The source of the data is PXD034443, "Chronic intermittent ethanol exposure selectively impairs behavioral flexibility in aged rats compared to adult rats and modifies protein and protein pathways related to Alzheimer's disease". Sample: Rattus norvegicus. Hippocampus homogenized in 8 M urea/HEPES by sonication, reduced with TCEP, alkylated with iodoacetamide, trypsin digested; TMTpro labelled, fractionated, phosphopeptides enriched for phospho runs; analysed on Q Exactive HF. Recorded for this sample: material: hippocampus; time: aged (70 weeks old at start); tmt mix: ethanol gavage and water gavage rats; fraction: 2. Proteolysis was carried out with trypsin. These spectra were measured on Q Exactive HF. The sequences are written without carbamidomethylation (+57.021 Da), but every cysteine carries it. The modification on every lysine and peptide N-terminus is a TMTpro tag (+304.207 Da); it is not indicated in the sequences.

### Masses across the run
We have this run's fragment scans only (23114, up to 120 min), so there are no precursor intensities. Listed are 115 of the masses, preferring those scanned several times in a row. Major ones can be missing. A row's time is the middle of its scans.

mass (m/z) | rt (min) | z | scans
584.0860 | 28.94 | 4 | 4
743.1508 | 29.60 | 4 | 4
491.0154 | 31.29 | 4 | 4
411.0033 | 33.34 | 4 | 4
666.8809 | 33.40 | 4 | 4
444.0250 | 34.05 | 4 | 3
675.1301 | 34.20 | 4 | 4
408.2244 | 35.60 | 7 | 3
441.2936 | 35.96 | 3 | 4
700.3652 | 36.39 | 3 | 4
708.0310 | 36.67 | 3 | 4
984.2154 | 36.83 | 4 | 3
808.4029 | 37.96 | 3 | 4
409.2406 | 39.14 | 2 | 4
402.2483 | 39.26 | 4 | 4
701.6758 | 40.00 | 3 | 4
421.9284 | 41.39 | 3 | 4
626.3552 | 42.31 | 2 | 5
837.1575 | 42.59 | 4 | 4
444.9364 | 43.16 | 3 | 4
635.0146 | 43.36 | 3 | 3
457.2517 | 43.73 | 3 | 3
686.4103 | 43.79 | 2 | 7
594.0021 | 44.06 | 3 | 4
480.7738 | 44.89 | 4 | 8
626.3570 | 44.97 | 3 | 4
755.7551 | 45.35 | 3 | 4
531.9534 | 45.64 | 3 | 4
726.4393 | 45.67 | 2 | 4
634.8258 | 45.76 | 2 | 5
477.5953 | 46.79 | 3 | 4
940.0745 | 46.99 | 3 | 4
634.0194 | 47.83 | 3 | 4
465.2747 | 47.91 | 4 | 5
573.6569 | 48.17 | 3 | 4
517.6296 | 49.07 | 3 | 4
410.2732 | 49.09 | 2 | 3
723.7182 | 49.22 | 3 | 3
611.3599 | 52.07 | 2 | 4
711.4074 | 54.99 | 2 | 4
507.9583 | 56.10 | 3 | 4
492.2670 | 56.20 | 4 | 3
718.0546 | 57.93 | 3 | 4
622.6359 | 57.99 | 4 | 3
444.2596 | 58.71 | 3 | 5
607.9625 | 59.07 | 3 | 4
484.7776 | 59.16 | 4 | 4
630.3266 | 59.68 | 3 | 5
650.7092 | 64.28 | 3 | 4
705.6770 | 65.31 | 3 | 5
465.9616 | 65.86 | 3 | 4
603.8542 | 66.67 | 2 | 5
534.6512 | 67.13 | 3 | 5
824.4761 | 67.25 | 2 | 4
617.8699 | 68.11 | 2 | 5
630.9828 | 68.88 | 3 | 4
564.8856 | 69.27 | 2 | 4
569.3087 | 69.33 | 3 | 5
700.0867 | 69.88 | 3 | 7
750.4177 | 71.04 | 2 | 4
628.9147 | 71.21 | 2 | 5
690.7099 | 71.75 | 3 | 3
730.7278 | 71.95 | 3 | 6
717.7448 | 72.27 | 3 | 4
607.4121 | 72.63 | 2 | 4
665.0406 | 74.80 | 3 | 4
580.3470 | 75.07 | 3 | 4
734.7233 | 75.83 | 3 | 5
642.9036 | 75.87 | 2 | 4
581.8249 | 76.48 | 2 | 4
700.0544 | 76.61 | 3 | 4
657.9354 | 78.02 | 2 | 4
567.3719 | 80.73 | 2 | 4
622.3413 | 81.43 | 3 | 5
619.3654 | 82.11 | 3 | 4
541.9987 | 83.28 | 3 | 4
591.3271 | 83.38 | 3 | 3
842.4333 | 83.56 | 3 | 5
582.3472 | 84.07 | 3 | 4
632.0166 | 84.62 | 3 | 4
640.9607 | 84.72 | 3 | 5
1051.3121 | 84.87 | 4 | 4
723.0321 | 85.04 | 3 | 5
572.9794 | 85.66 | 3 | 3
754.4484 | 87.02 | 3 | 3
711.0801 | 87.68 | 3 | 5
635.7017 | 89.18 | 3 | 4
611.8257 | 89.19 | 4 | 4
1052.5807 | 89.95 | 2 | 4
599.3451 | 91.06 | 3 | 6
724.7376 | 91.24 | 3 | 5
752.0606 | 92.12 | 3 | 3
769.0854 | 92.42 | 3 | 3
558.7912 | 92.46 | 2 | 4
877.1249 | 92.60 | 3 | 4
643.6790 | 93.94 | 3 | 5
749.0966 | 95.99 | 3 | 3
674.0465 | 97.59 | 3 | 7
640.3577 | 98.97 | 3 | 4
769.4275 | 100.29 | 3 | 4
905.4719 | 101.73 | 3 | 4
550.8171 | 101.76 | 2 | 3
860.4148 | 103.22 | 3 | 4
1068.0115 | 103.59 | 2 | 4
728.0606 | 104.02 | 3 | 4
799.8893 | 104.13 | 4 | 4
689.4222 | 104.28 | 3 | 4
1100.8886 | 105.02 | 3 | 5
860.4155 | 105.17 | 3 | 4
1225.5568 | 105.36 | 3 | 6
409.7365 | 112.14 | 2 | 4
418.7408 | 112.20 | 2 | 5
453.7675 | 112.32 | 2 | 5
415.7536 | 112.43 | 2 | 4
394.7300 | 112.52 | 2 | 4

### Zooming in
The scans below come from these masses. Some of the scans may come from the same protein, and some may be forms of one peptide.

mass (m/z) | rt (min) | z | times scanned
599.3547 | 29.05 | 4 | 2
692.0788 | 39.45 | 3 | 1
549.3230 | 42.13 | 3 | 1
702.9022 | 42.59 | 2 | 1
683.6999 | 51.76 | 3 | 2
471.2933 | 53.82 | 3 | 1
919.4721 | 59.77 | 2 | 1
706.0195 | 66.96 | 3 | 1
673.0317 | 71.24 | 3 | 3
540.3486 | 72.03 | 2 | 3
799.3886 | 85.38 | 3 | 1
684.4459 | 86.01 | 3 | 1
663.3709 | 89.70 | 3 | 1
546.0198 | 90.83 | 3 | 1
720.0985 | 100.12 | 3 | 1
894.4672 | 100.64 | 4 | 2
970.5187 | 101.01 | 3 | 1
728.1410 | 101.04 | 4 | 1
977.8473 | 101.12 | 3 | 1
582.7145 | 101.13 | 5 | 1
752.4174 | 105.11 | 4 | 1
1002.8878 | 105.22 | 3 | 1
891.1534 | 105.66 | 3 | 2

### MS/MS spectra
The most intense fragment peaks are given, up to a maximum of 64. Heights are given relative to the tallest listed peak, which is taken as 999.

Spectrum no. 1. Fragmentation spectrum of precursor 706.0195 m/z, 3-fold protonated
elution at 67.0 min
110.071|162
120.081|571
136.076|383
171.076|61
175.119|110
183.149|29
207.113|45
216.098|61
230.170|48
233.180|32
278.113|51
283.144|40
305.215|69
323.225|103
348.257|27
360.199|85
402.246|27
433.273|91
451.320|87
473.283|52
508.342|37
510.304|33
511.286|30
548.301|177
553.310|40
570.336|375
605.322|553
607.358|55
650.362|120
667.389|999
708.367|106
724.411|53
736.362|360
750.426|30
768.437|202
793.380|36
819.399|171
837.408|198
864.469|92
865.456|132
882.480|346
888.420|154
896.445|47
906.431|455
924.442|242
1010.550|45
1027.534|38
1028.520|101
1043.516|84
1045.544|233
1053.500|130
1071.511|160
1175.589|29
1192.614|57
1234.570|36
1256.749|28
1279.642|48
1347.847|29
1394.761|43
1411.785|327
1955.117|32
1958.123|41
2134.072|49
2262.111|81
Best match: QDGMTSFYNTPPLGQR - 99%
Source protein: Phosphorylase b kinase regulatory subunit (Phkb, A0A8I5Y5Q0)
What each peak is:
175.119 → y1
360.199 → y3
473.283 → y4
570.336 → y5
667.389 → y6
768.437 → y7
882.480 → y8
1045.544 → y9
1192.614 → y10
1279.642 → y11
433.273 → b1
548.301 → b2
605.322 → b3
736.362 → b4
837.408 → b5
924.442 → b6
1071.511 → b7
1234.570 → b8
553.310 → y5-NH3
650.362 → y6-NH3
750.426 → y7-H2O
864.469 → y8-H2O
865.456 → y8-NH3
1027.534 → y9-H2O
1028.520 → y9-NH3
1175.589 → y10-NH3
819.399 → b5-H2O
906.431 → b6-H2O
1053.500 → b7-H2O
708.367 → a4
896.445 → a6
1043.516 → a7
216.098 → int NT
278.113 → int YN
120.081 → imm. F
136.076 → imm. Y
305.215 → intact tag

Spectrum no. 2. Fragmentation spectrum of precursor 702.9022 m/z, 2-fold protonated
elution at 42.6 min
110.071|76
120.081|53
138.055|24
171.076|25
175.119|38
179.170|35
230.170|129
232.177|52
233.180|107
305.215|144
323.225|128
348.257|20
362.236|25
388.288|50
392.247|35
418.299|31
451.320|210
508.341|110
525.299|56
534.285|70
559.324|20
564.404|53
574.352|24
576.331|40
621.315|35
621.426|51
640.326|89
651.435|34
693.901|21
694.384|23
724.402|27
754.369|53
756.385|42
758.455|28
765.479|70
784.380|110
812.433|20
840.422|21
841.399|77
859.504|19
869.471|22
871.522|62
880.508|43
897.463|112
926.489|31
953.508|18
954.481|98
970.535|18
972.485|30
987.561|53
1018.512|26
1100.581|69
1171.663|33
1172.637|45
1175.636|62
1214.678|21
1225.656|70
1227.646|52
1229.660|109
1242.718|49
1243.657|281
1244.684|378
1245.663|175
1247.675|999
Best match: GGDSYIGK - 99%
Source protein: Tubby protein homolog (Tub, O88808)
What each peak is:
451.320 → y1
508.341 → y2
621.426 → y3
871.522 → y5
362.236 → b1
534.285 → b3
621.315 → b4
784.380 → b5
897.463 → b6
954.481 → b7
756.385 → a5
869.471 → a6
926.489 → a7
693.901 → precursor-H2O++
694.384 → precursor-NH3++
305.215 → intact tag

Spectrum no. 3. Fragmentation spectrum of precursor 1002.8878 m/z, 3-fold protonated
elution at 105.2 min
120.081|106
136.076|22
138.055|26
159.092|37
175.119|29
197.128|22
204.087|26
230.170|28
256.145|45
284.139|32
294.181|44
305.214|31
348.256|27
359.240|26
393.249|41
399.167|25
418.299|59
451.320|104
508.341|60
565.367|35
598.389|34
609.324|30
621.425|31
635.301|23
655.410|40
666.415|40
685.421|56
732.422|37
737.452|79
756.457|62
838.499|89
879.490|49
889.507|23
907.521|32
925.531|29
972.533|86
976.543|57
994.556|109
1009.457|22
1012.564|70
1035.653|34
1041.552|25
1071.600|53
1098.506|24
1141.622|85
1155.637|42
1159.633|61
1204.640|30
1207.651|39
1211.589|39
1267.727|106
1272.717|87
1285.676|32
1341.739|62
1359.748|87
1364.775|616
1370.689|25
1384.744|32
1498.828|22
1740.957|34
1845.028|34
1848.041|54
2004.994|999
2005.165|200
Best match: LFTATSSFLSPWPPVVTDASFK - 99%
Source protein: Sphingomyelin phosphodiesterase 4 (Smpd4, A0A8I6B4V4)
What each peak is:
451.320 → y1
598.389 → y2
685.421 → y3
756.457 → y4
972.533 → y6
1071.600 → y7
1267.727 → y9
1364.775 → y10
418.299 → b1
565.367 → b2
666.415 → b3
737.452 → b4
838.499 → b5
925.531 → b6
1012.564 → b7
1159.633 → b8
1272.717 → b9
1359.748 → b10
907.521 → b6-H2O
994.556 → b7-H2O
1141.622 → b8-H2O
1341.739 → b10-H2O
197.128 → int PV
256.145 → int PW-CO
284.139 → int PW
294.181 → int PPV
393.249 → int PPVV
609.324 → int PPVVTD
120.081 → imm. F
159.092 → imm. W
305.214 → intact tag

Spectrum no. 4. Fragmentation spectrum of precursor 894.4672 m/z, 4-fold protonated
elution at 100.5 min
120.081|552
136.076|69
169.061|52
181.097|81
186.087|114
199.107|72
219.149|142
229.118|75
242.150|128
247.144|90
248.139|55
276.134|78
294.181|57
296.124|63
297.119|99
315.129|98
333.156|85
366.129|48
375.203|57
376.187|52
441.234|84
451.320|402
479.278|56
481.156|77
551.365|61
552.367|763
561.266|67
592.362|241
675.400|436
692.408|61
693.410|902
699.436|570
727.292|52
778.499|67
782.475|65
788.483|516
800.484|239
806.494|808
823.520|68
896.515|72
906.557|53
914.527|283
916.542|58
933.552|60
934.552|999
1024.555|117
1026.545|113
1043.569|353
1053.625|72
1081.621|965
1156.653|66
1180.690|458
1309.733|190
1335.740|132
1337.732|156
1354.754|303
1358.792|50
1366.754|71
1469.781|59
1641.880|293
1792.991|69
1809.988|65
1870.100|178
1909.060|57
Best match: SSLTIQFVEGQFVDSYDPTIENTFTK - 99%
Source protein: GTP-binding protein Rheb (Rheb, Q62639)
What each peak is:
451.320 → y1
552.367 → y2
699.436 → y3
800.484 → y4
914.527 → y5
1043.569 → y6
1156.653 → y7
1354.754 → y9
1469.781 → y10
479.278 → b2
592.362 → b3
693.410 → b4
806.494 → b5
934.552 → b6
1081.621 → b7
1180.690 → b8
1309.733 → b9
1366.754 → b10
1641.880 → b12
782.475 → y4-H2O
896.515 → y5-H2O
1026.545 → y6-NH3
1337.732 → y9-NH3
675.400 → b4-H2O
788.483 → b5-H2O
916.542 → b6-H2O
778.499 → a5
906.557 → a6
1053.625 → a7
181.097 → int PT-H2O
186.087 → int GQ
199.107 → int PT
219.149 → int FV-CO
229.118 → int VE
242.150 → int IQ
247.144 → int FV
248.139 → int QF-CO
276.134 → int QF
297.119 → int EGQ-H2O
315.129 → int EGQ
333.156 → int GQF
366.129 → int DSY
375.203 → int QFV
376.187 → int FVE
441.234 → int PTIE
481.156 → int DSYD
120.081 → imm. F
136.076 → imm. Y

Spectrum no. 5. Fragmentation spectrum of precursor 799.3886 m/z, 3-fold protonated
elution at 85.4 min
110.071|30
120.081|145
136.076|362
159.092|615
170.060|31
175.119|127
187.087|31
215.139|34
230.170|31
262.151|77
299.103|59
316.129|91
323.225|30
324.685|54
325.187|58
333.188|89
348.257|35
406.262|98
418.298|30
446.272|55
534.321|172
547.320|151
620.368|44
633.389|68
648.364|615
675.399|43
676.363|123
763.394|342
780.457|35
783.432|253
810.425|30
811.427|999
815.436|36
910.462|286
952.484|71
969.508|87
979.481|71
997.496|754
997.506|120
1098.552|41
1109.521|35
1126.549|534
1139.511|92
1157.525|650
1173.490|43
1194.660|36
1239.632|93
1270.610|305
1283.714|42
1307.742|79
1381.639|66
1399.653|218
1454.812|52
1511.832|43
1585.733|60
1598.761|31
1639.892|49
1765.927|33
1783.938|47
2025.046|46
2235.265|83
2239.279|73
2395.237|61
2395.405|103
Best match: TQNYWEICSFSETLASR - 99%
Source protein: Inactive phospholipase C-like protein 1 (Plcl1, Q62688)
What each peak is:
175.119 → y1
262.151 → y2
333.188 → y3
446.272 → y4
547.320 → y5
676.363 → y6
763.394 → y7
910.462 → y8
997.496 → y9
1157.525 → y10
1270.610 → y11
1585.733 → y13
406.262 → b1
534.321 → b2
648.364 → b3
811.427 → b4
997.506 → b5
1126.549 → b6
1239.632 → b7
1399.653 → b8
1139.511 → y10-H2O
1109.521 → b6-NH3
620.368 → a3
783.432 → a4
969.508 → a5
1098.552 → a6
215.139 → int TL
316.129 → int WE
120.081 → imm. F
136.076 → imm. Y
159.092 → imm. W

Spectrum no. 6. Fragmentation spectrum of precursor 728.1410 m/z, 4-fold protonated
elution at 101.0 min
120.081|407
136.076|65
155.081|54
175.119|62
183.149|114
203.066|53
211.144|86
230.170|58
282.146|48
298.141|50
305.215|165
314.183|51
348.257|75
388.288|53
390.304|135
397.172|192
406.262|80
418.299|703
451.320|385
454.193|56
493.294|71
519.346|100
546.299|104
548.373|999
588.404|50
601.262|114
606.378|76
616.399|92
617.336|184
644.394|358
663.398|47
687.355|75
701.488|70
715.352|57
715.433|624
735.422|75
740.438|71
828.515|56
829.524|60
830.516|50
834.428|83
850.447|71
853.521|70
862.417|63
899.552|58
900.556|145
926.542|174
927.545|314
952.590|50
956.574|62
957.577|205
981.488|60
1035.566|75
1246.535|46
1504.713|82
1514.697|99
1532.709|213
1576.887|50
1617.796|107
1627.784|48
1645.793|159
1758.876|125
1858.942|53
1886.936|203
Best match: IPEALAGPPSDFGLFLSDDDPK - 90%
Source protein: Talin 1 (Tln1, G3V852)
What each peak is:
451.320 → y1
548.373 → y2
663.398 → y3
418.299 → b1
644.394 → b3
715.433 → b4
828.515 → b5
899.552 → b6
956.574 → b7
390.304 → a1
616.399 → a3
155.081 → int GP
203.066 → int SD
282.146 → int PPS
298.141 → int PEA
397.172 → int PPSD
601.262 → int PPSDFG
120.081 → imm. F
305.215 → intact tag
829.524 → b5 M+1

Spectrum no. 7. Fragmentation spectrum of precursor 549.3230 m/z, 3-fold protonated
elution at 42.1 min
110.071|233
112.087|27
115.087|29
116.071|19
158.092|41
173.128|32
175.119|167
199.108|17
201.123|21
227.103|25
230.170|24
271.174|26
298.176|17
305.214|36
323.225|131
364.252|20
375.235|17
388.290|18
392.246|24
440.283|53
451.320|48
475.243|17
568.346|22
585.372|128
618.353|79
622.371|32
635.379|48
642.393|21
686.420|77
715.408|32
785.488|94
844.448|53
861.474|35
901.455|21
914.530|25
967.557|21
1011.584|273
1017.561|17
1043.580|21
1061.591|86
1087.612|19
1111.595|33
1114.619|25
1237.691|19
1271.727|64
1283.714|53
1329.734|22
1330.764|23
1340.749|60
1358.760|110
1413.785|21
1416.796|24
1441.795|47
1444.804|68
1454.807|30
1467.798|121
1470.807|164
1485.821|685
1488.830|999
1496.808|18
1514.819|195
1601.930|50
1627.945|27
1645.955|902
Best match: SSRPEVTPISLR - 99%
Source protein: Growth arrest-specific 2 like 1 (Predicted), isoform CRA_b (Gas2l1, A6IKK5)
What each peak is:
175.119 → y1
375.235 → y3
585.372 → y5
686.420 → y6
785.488 → y7
914.530 → y8
1011.584 → y9
392.246 → b1
635.379 → b3
861.474 → b5
1061.591 → b7
1271.727 → b9
1358.760 → b10
158.092 → y1-NH3
271.174 → y2-NH3
568.346 → y5-NH3
1237.691 → y11-NH3
618.353 → b3-NH3
715.408 → b4-NH3
844.448 → b5-NH3
1043.580 → b7-H2O
1340.749 → b10-H2O
1454.807 → b11-NH3
364.252 → a1
1330.764 → a10
1645.955 → precursor
298.176 → int VTP
112.087 → imm. R-NH3
305.214 → intact tag

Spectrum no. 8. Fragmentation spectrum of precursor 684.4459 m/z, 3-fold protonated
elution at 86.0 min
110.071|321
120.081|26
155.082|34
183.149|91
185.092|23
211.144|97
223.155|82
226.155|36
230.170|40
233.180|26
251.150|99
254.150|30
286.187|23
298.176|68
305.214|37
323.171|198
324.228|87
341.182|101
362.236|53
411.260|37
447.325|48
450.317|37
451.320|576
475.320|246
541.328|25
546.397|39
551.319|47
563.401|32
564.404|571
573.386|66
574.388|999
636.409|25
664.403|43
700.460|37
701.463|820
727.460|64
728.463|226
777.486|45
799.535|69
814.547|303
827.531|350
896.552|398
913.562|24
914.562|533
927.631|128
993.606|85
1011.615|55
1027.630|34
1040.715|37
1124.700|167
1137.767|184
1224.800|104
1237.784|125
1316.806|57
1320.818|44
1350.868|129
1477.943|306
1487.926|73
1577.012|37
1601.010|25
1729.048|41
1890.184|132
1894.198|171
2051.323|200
Best match: GIVPGVSPLLLHIK - 99%
Source protein: Inactive phospholipase C-like protein 1 (Plcl1, Q62688)
What each peak is:
451.320 → y1
564.404 → y2
701.463 → y3
814.547 → y4
927.631 → y5
1040.715 → y6
1137.767 → y7
1224.800 → y8
1477.943 → y11
1577.012 → y12
362.236 → b1
475.320 → b2
574.388 → b3
728.463 → b5
827.531 → b6
914.562 → b7
1011.615 → b8
1124.700 → b9
1237.784 → b10
1350.868 → b11
1487.926 → b12
1601.010 → b13
896.552 → b7-H2O
993.606 → b8-H2O
447.325 → a2
546.397 → a3
799.535 → a6
2051.323 → precursor
155.082 → int PG
183.149 → int PL-CO
185.092 → int SP
211.144 → int PL
223.155 → int LH-CO
251.150 → int LH
254.150 → int VPG
298.176 → int SPL
324.228 → int PLL
341.182 → int PGVS
411.260 → int SPLL
551.319 → int PGVSPL
110.071 → imm. H
305.214 → intact tag

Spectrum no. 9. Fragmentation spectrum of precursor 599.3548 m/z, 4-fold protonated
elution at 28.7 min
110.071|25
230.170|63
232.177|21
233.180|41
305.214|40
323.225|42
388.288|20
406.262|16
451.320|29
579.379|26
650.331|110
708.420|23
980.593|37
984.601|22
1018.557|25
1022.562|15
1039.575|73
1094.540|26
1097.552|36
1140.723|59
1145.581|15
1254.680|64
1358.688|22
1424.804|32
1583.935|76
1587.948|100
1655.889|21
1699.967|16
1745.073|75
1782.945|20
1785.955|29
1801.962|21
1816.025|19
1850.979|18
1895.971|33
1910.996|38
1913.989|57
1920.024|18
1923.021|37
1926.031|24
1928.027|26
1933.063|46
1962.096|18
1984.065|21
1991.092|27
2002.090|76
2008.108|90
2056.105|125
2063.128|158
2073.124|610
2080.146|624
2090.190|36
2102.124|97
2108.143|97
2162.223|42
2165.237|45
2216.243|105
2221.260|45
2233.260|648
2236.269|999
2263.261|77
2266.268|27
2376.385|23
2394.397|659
Best match: TEN(+0.98)GKDKEQK - 85%
Source protein: Thyroid hormone receptor-associated protein 3 (Thrap3, Q5M7V8)
What each peak is:
451.320 → y1
579.379 → y2
708.420 → y3
1140.723 → y4
1745.073 → y7
406.262 → b1
650.331 → b3
1254.680 → b6
1816.025 → b8
2394.397 → precursor
305.214 → intact tag

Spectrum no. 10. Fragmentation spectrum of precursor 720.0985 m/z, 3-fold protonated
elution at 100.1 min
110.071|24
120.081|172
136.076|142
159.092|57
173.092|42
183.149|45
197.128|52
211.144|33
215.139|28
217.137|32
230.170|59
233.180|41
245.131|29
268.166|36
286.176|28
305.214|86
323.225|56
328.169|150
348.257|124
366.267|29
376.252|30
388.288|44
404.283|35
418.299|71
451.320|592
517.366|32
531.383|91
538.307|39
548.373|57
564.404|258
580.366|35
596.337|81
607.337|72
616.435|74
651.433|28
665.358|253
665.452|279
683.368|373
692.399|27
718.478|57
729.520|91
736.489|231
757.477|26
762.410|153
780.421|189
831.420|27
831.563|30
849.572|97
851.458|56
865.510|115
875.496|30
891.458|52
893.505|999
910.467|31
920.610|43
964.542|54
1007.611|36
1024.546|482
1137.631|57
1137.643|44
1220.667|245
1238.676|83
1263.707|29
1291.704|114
Best match: AGYSPIMLTALATLK - 99%
Source protein: KN motif and ankyrin repeat domain-containing protein 2 (Kank2, D3ZD05)
What each peak is:
451.320 → y1
564.404 → y2
665.452 → y3
736.489 → y4
849.572 → y5
920.610 → y6
376.252 → b1
596.337 → b3
683.368 → b4
780.421 → b5
893.505 → b6
1024.546 → b7
1137.631 → b8
1238.676 → b9
718.478 → y4-H2O
831.563 → y5-H2O
665.358 → b4-H2O
762.410 → b5-H2O
875.496 → b6-H2O
1220.667 → b9-H2O
1291.704 → b10-H2O
348.257 → a1
865.510 → a6
173.092 → int TA
183.149 → int PI-CO
197.128 → int LT-H2O
211.144 → int PI
215.139 → int LT
217.137 → int IM-CO
245.131 → int IM
268.166 → int LTA-H2O
286.176 → int LTA
136.076 → imm. Y
305.214 → intact tag

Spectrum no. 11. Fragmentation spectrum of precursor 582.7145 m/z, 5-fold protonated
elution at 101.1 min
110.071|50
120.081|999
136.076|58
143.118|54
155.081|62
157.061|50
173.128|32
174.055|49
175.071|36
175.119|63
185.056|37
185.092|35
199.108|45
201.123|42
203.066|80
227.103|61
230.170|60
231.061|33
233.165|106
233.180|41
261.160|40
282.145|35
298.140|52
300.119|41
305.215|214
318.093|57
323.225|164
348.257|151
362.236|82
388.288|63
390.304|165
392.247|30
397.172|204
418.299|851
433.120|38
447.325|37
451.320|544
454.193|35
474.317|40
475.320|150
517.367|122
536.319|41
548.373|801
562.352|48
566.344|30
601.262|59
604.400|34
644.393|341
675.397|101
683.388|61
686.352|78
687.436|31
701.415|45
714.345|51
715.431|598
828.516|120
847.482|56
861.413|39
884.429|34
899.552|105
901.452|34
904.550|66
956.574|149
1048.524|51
The same neutral mass as scan 6, at another charge and at about the same time. The peaks in common include scan 6's b1, b3, b4, b5, b6, b7, y1 and y2.
Best match: IPEALAGPPSDFGLFLSDDDPK - 90%
Source protein: Talin 1 (Tln1, G3V852)
What each peak is:
451.320 → y1
548.373 → y2
418.299 → b1
644.393 → b3
715.431 → b4
828.516 → b5
899.552 → b6
956.574 → b7
390.304 → a1
687.436 → a4
155.081 → int GP
173.128 → int LS-CO
175.071 → int SD-CO
185.056 → int SD-H2O
185.092 → int PS
199.108 → int PE-CO
201.123 → int LS
203.066 → int SD
227.103 → int PE
231.061 → int DD
233.165 → int LF-CO
261.160 → int LF
282.145 → int PPS
298.140 → int PEA
300.119 → int PSD
318.093 → int SDD
397.172 → int PPSD
433.120 → int SDDD
601.262 → int PPSDFG
120.081 → imm. F
305.215 → intact tag

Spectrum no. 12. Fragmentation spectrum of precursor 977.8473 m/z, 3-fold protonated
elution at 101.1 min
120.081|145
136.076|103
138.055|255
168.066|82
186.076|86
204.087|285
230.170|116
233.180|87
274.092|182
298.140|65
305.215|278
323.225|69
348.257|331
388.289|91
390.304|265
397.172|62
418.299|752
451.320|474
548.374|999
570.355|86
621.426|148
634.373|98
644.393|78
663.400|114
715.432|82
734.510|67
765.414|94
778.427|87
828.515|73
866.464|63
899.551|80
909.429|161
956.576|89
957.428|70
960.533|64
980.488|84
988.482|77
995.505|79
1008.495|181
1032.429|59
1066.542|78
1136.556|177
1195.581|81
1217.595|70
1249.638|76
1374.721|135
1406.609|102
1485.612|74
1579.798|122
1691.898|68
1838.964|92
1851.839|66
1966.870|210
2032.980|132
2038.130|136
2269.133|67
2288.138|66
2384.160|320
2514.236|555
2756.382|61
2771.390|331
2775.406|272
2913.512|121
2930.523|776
Relative to scan 11, this peptide measures about 21.98 Da heavier. Shared peaks include scan 11's b1, b3, b4, b5, b6, b7, y1 and y2.
Best match: IPEALAGPPSDFGLFLSDDDPK, carrying a sodium ion in place of a proton (+21.982 Da) at an undetermined site - 90%
Source protein: Talin 1 (Tln1, G3V852)
What each peak is:
451.320 → y1
548.374 → y2
663.400 → y3
778.427 → y4
980.488 → y6
988.482 → y15++
2032.980 → y16
2288.138 → y19
2514.236 → y21
418.299 → b1
644.393 → b3
715.432 → b4
828.515 → b5
899.551 → b6
956.576 → b7
1374.721 → b11
1691.898 → b14
1838.964 → b15
2269.133 → b19
2384.160 → b20
390.304 → a1
298.140 → int PEA
120.081 → imm. F
305.215 → intact tag

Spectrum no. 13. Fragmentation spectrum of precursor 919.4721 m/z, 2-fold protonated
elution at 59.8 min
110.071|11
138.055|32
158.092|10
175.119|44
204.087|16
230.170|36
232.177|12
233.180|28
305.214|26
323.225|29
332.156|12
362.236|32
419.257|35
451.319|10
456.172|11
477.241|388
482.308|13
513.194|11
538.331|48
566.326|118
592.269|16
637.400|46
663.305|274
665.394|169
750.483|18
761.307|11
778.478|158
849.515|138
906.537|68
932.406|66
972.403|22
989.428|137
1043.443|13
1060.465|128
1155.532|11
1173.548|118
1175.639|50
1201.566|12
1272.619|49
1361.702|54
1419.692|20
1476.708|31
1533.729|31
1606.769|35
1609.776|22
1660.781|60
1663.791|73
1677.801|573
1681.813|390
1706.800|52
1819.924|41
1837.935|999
Best match: GGFVLAGPGDADGASSR - 99%
Source protein: Junctophilin-4 (Jph4, Q69FB3)
What each peak is:
175.119 → y1
477.241 → y5
592.269 → y6
663.305 → y7
932.406 → y10
989.428 → y11
1060.465 → y12
1173.548 → y13
1272.619 → y14
1419.692 → y15
1476.708 → y16
362.236 → b1
419.257 → b2
566.326 → b3
665.394 → b4
778.478 → b5
849.515 → b6
906.537 → b7
1175.639 → b10
1361.702 → b12
158.092 → y1-NH3
332.156 → y3-NH3
761.307 → y8-NH3
972.403 → y11-NH3
1043.443 → y12-NH3
1155.532 → y13-H2O
538.331 → a3
637.400 → a4
750.483 → a5
1837.935 → precursor
456.172 → int PGDAD
513.194 → int PGDADG
305.214 → intact tag

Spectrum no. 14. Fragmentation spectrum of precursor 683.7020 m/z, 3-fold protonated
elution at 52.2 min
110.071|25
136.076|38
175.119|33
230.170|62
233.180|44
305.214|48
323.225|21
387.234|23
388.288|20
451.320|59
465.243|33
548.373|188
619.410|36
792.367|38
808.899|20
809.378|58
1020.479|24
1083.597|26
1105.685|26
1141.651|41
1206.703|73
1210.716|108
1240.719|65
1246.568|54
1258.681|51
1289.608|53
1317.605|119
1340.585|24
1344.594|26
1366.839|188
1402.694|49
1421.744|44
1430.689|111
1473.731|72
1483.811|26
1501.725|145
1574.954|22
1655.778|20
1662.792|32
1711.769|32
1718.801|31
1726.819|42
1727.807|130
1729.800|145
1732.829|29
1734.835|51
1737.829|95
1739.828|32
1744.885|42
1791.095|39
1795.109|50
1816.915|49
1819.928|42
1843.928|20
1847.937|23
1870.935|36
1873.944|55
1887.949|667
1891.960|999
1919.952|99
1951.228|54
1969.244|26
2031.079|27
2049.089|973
Best match: unassigned

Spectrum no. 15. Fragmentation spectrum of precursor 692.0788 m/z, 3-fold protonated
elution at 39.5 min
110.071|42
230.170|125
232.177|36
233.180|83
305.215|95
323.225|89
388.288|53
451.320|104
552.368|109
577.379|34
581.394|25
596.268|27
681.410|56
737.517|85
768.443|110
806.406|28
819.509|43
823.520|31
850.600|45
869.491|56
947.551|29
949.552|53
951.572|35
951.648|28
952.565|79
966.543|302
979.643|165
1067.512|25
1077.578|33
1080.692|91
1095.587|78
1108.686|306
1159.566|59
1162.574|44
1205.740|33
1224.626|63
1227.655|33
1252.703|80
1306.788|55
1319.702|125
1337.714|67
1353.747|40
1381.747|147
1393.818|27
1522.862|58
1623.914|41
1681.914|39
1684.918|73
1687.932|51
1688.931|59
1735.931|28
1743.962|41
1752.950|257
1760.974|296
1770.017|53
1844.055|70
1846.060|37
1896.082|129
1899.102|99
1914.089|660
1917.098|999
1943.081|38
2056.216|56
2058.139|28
Best match: KLEEPTSETK - 99%
Source protein: tRNA (adenine(58)-N(1))-methyltransferase non-catalytic subunit TRM6 (Trmt6, A6HQH3)
What each peak is:
451.320 → y1
552.368 → y2
681.410 → y3
768.443 → y4
869.491 → y5
966.543 → y6
1095.587 → y7
1224.626 → y8
1337.714 → y9
737.517 → b1
850.600 → b2
979.643 → b3
1108.686 → b4
1205.740 → b5
1306.788 → b6
1393.818 → b7
1522.862 → b8
1623.914 → b9
1077.578 → y7-H2O
1319.702 → y9-H2O
951.648 → a3
1080.692 → a4
305.215 → intact tag

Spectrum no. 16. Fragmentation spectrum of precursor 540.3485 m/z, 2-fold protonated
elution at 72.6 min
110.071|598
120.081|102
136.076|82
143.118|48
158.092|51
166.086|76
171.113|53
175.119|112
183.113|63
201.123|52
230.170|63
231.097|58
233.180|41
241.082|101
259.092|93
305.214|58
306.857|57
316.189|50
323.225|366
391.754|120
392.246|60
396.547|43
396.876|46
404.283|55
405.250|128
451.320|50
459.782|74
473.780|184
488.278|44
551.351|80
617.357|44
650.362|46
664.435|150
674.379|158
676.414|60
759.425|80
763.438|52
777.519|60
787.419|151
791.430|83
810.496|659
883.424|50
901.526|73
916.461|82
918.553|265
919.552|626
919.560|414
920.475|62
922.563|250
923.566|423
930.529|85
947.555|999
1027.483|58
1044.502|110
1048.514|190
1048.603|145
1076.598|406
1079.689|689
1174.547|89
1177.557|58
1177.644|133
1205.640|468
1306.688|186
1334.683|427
Best match: VFLLAGR - 90%
Source protein: Tubby protein homolog (Tub, O88808)
What each peak is:
175.119 → y1
676.414 → y6
404.283 → b1
551.351 → b2
664.435 → b3
777.519 → b4
158.092 → y1-NH3
1079.689 → precursor
120.081 → imm. F
305.214 → intact tag

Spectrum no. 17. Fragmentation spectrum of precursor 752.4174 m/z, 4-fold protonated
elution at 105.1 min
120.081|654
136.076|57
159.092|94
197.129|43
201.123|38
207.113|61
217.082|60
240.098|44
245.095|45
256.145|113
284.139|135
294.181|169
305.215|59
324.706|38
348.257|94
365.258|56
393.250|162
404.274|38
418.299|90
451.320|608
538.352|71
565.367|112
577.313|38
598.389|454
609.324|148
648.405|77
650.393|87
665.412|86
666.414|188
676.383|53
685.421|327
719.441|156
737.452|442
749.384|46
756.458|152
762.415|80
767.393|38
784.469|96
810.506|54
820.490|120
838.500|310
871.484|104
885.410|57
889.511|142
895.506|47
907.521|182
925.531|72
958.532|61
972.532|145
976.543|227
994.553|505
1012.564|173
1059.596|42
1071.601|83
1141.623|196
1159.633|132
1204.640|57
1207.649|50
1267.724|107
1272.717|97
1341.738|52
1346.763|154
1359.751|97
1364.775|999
Same neutral mass as scan 3, in a different charge state and at about the same time. Shared peaks include that scan's y1, y2, y3, y4, y6, y7, y9 and y10.
Best match: LFTATSSFLSPWPPVVTDASFK - 99%
Source protein: Sphingomyelin phosphodiesterase 4 (Smpd4, A0A8I6B4V4)
What each peak is:
451.320 → y1
598.389 → y2
685.421 → y3
756.458 → y4
871.484 → y5
972.532 → y6
1071.601 → y7
1267.724 → y9
1364.775 → y10
418.299 → b1
565.367 → b2
666.414 → b3
737.452 → b4
838.500 → b5
925.531 → b6
1012.564 → b7
1159.633 → b8
1272.717 → b9
1359.751 → b10
1346.763 → y10-H2O
648.405 → b3-H2O
719.441 → b4-H2O
820.490 → b5-H2O
907.521 → b6-H2O
994.553 → b7-H2O
1141.623 → b8-H2O
1341.738 → b10-H2O
810.506 → a5
197.129 → int PV
201.123 → int LS
217.082 → int TD
256.145 → int PW-CO
284.139 → int PW
294.181 → int PPV
393.250 → int PPVV
577.313 → int PWPPV
609.324 → int PPVVTD
676.383 → int PWPPVV
120.081 → imm. F
159.092 → imm. W
305.215 → intact tag

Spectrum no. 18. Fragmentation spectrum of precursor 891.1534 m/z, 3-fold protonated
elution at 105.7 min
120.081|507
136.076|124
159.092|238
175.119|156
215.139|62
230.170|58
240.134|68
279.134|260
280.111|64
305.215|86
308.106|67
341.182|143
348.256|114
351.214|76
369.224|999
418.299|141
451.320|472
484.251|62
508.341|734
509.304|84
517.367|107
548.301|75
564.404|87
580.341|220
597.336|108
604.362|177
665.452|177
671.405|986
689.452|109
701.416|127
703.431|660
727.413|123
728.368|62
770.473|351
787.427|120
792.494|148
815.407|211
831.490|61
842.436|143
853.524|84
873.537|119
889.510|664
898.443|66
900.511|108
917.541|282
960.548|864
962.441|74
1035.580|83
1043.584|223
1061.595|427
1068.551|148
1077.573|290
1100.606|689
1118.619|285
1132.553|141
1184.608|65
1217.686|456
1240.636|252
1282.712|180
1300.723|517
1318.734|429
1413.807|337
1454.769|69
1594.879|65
Best match: ALDVWATGVTLYCFVYGK - 98%
Source protein: Calcium/calmodulin-dependent protein kinase kinase 1 (Camkk1, P97756)
What each peak is:
451.320 → y1
508.341 → y2
671.405 → y3
770.473 → y4
917.541 → y5
1077.573 → y6
1240.636 → y7
1454.769 → y9
604.362 → b3
703.431 → b4
889.510 → b5
960.548 → b6
1061.595 → b7
1118.619 → b8
1217.686 → b9
1318.734 → b10
1594.879 → b12
900.511 → y5-NH3
1043.584 → b7-H2O
1100.606 → b8-H2O
1300.723 → b10-H2O
1413.807 → b11-H2O
348.256 → a1
215.139 → int TL
280.111 → int CF-CO
308.106 → int CF
120.081 → imm. F
136.076 → imm. Y
159.092 → imm. W
305.215 → intact tag

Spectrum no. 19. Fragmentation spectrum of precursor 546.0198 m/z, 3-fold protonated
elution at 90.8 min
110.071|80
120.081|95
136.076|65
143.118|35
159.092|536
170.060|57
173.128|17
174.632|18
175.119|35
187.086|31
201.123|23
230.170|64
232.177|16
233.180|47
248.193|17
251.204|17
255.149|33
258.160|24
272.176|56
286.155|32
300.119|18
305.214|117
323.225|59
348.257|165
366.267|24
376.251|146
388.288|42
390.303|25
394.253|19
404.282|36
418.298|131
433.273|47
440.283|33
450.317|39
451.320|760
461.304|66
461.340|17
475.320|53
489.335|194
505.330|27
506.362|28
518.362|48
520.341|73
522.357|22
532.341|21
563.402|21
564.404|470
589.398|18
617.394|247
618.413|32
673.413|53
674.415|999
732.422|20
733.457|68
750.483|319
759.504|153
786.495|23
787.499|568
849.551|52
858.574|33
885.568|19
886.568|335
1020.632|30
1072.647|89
Best match: ALQGLVWLK - 99%
Source protein: RUN and FYVE domain containing 2 (Rufy2, A0A0G2K4D6)
What each peak is:
451.320 → y1
564.404 → y2
750.483 → y3
849.551 → y4
376.251 → b1
489.335 → b2
617.394 → b3
674.415 → b4
787.499 → b5
886.568 → b6
1072.647 → b7
733.457 → y3-NH3
348.257 → a1
461.340 → a2
589.398 → a3
759.504 → a5
858.574 → a6
258.160 → int VW-CO
286.155 → int VW
159.092 → imm. W
305.214 → intact tag

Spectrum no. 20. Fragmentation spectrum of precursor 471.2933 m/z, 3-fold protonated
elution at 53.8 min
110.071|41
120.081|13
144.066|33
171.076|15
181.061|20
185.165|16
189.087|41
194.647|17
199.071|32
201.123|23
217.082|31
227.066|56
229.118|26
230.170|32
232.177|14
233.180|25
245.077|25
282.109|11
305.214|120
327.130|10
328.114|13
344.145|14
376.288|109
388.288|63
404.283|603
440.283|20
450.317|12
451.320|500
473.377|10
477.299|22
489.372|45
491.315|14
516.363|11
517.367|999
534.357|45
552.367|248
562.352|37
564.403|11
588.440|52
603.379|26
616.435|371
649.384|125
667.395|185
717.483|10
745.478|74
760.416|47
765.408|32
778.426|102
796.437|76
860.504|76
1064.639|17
Best match: VLVEDTK - 99%
Source protein: Talin 1 (Tln1, G3V852)
What each peak is:
451.320 → y1
552.367 → y2
667.395 → y3
796.437 → y4
404.283 → b1
517.367 → b2
616.435 → b3
745.478 → b4
860.504 → b5
534.357 → y2-H2O
649.384 → y3-H2O
778.426 → y4-H2O
376.288 → a1
489.372 → a2
588.440 → a3
717.483 → a4
189.087 → int DT-CO
199.071 → int DT-H2O
201.123 → int VE-CO
217.082 → int DT
227.066 → int ED-H2O
229.118 → int VE
245.077 → int ED
344.145 → int VED
305.214 → intact tag

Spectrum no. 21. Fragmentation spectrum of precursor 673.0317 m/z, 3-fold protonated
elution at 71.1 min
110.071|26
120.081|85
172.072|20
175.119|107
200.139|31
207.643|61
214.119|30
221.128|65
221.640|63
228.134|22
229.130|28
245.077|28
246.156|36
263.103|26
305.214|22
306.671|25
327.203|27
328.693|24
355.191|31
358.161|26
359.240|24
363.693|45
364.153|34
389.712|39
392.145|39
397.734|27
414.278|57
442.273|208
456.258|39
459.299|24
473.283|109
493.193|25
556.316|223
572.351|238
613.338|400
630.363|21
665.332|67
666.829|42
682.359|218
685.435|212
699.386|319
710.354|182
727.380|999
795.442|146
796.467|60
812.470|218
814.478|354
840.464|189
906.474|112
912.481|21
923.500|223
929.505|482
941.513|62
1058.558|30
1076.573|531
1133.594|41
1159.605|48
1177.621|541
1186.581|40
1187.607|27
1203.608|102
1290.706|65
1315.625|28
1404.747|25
Best match: HNGNITFDEIVNIAR - 99%
Source protein: Large ribosomal subunit protein uL11 (Rpl12, P23358)
What each peak is:
175.119 → y1
246.156 → y2
359.240 → y3
473.283 → y4
572.351 → y5
685.435 → y6
814.478 → y7
929.505 → y8
1076.573 → y9
1177.621 → y10
1290.706 → y11
1404.747 → y12
442.273 → b1
221.640 → b1++
556.316 → b2
613.338 → b3
727.380 → b4
840.464 → b5
941.513 → b6
1203.608 → b8
666.829 → b9++
229.130 → y2-NH3
456.258 → y4-NH3
796.467 → y7-H2O
912.481 → y8-NH3
1058.558 → y9-H2O
1159.605 → y10-H2O
710.354 → b4-NH3
355.191 → b4-H2O++
923.500 → b6-H2O
1186.581 → b8-NH3
1315.625 → b9-NH3
414.278 → a1
699.386 → a4
812.470 → a5
172.072 → int NG
200.139 → int NI-CO
214.119 → int VN
228.134 → int NI
245.077 → int DE
263.103 → int FD
327.203 → int IVN
358.161 → int DEI
364.153 → int TFD
392.145 → int FDE
493.193 → int TFDE
110.071 → imm. H
120.081 → imm. F
305.214 → intact tag

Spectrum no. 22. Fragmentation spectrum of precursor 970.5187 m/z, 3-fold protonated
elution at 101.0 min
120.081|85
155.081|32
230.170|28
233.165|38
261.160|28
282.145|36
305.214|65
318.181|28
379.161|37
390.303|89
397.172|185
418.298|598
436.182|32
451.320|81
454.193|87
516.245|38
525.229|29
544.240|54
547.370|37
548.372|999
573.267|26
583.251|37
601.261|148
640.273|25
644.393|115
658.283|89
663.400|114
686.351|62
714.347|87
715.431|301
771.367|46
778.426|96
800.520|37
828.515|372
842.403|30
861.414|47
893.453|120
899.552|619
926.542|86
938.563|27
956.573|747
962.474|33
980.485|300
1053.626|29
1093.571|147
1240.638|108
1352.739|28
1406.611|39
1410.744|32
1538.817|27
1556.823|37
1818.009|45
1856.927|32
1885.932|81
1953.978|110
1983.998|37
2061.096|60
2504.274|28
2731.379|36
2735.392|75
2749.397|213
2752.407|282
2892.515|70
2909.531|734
The same neutral mass as scan 6, in a different charge state and at about the same time. Shared peaks include scan 6's b3, b4, b5, b6, b7, y1, y2 and y3.
Best match: IPEALAGPPSDFGLFLSDDDPK - 99%
Source protein: Talin 1 (Tln1, G3V852)
What each peak is:
451.320 → y1
548.372 → y2
663.400 → y3
778.426 → y4
893.453 → y5
980.485 → y6
1093.571 → y7
1240.638 → y8
1410.744 → y10
1856.927 → y14
1953.978 → y15
418.298 → b1
644.393 → b3
715.431 → b4
828.515 → b5
899.552 → b6
956.573 → b7
1053.626 → b8
1352.739 → b11
1556.823 → b13
962.474 → y6-H2O
938.563 → b7-H2O
1538.817 → b13-H2O
390.303 → a1
800.520 → a5
2909.531 → precursor
155.081 → int GP
233.165 → int LF-CO
261.160 → int LF
282.145 → int PPS
318.181 → int FGL
397.172 → int PPSD
544.240 → int PPSDF
601.261 → int PPSDFG
120.081 → imm. F
305.214 → intact tag

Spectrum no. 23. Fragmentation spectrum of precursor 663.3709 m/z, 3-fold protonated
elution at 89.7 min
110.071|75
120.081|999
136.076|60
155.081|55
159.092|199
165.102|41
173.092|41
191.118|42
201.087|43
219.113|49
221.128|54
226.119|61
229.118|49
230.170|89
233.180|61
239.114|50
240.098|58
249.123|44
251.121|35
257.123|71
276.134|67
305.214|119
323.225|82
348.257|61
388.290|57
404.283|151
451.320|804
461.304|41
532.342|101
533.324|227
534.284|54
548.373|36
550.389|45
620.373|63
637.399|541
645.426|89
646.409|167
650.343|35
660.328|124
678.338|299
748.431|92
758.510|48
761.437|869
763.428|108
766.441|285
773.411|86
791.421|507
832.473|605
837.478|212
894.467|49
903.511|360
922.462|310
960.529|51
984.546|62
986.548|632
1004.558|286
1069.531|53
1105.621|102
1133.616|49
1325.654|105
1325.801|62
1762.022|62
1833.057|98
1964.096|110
Best match: VELDAATFAEWK - 99%
Source protein: Alpha-N-acetylgalactosaminidase (Naga, Q66H12)
What each peak is:
451.320 → y1
637.399 → y2
766.441 → y3
837.478 → y4
984.546 → y5
404.283 → b1
533.324 → b2
646.409 → b3
761.437 → b4
832.473 → b5
903.511 → b6
1004.558 → b7
620.373 → y2-NH3
748.431 → y3-H2O
986.548 → b7-H2O
1133.616 → b8-H2O
155.081 → int AT-H2O
173.092 → int AT
191.118 → int FA-CO
201.087 → int AE
219.113 → int FA
221.128 → int TF-CO
229.118 → int LD
249.123 → int TF
120.081 → imm. F
159.092 → imm. W
305.214 → intact tag

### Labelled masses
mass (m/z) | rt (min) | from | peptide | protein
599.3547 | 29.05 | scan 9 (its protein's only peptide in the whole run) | TEN(+0.98)GKDKEQK | Thrap3 (rests on one peptide)
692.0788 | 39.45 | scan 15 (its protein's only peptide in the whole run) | KLEEPTSETK | Trmt6 (rests on one peptide)
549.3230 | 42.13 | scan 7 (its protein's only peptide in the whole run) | SSRPEVTPISLR | Gas2l1 (rests on one peptide)
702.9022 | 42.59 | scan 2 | GGDSYIGK | Tub
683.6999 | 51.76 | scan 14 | not assigned | -
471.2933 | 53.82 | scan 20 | VLVEDTK | Tln1
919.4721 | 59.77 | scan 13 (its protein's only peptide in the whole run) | GGFVLAGPGDADGASSR | Jph4 (rests on one peptide)
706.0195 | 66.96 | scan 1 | QDGMTSFYNTPPLGQR | Phkb
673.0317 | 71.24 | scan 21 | HNGNITFDEIVNIAR | Rpl12
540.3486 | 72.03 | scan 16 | VFLLAGR | Tub
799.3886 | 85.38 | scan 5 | TQNYWEICSFSETLASR | Plcl1
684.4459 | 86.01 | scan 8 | GIVPGVSPLLLHIK | Plcl1
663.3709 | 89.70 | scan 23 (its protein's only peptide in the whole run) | VELDAATFAEWK | Naga (rests on one peptide)
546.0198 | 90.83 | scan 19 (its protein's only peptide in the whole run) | ALQGLVWLK | Rufy2 (rests on one peptide)
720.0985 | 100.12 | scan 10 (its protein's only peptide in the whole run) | AGYSPIMLTALATLK | Kank2 (rests on one peptide)
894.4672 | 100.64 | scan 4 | SSLTIQFVEGQFVDSYDPTIENTFTK | Rheb
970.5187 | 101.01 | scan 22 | IPEALAGPPSDFGLFLSDDDPK | Tln1
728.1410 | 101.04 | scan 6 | IPEALAGPPSDFGLFLSDDDPK | Tln1
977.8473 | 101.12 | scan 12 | IPEALAGPPSDFGLFLSDDDPK, carrying a sodium ion in place of a proton (+21.982 Da) at an undetermined site | Tln1
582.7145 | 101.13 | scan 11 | IPEALAGPPSDFGLFLSDDDPK | Tln1
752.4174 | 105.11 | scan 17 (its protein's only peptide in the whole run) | LFTATSSFLSPWPPVVTDASFK | Smpd4 (rests on one peptide)
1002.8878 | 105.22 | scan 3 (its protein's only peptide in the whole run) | LFTATSSFLSPWPPVVTDASFK | Smpd4 (rests on one peptide)
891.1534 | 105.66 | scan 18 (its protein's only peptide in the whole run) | ALDVWATGVTLYCFVYGK | Camkk1 (rests on one peptide)

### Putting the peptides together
- Scans 2 and 16: 2 peptides of Tubby protein homolog (Tub, O88808). These scans cover residues 295-301 and 323-330 of its 505 residues.
- Scans 5 and 8: 2 peptides of Inactive phospholipase C-like protein 1 (Plcl1, Q62688). These scans cover residues 607-623 and 714-727 of its 1096 residues.
- Scans 6, 11, 12, 20 and 22: 2 peptides of Talin 1 (Tln1, G3V852). These scans cover residues 36-57 and 2074-2080 of its 2590 residues.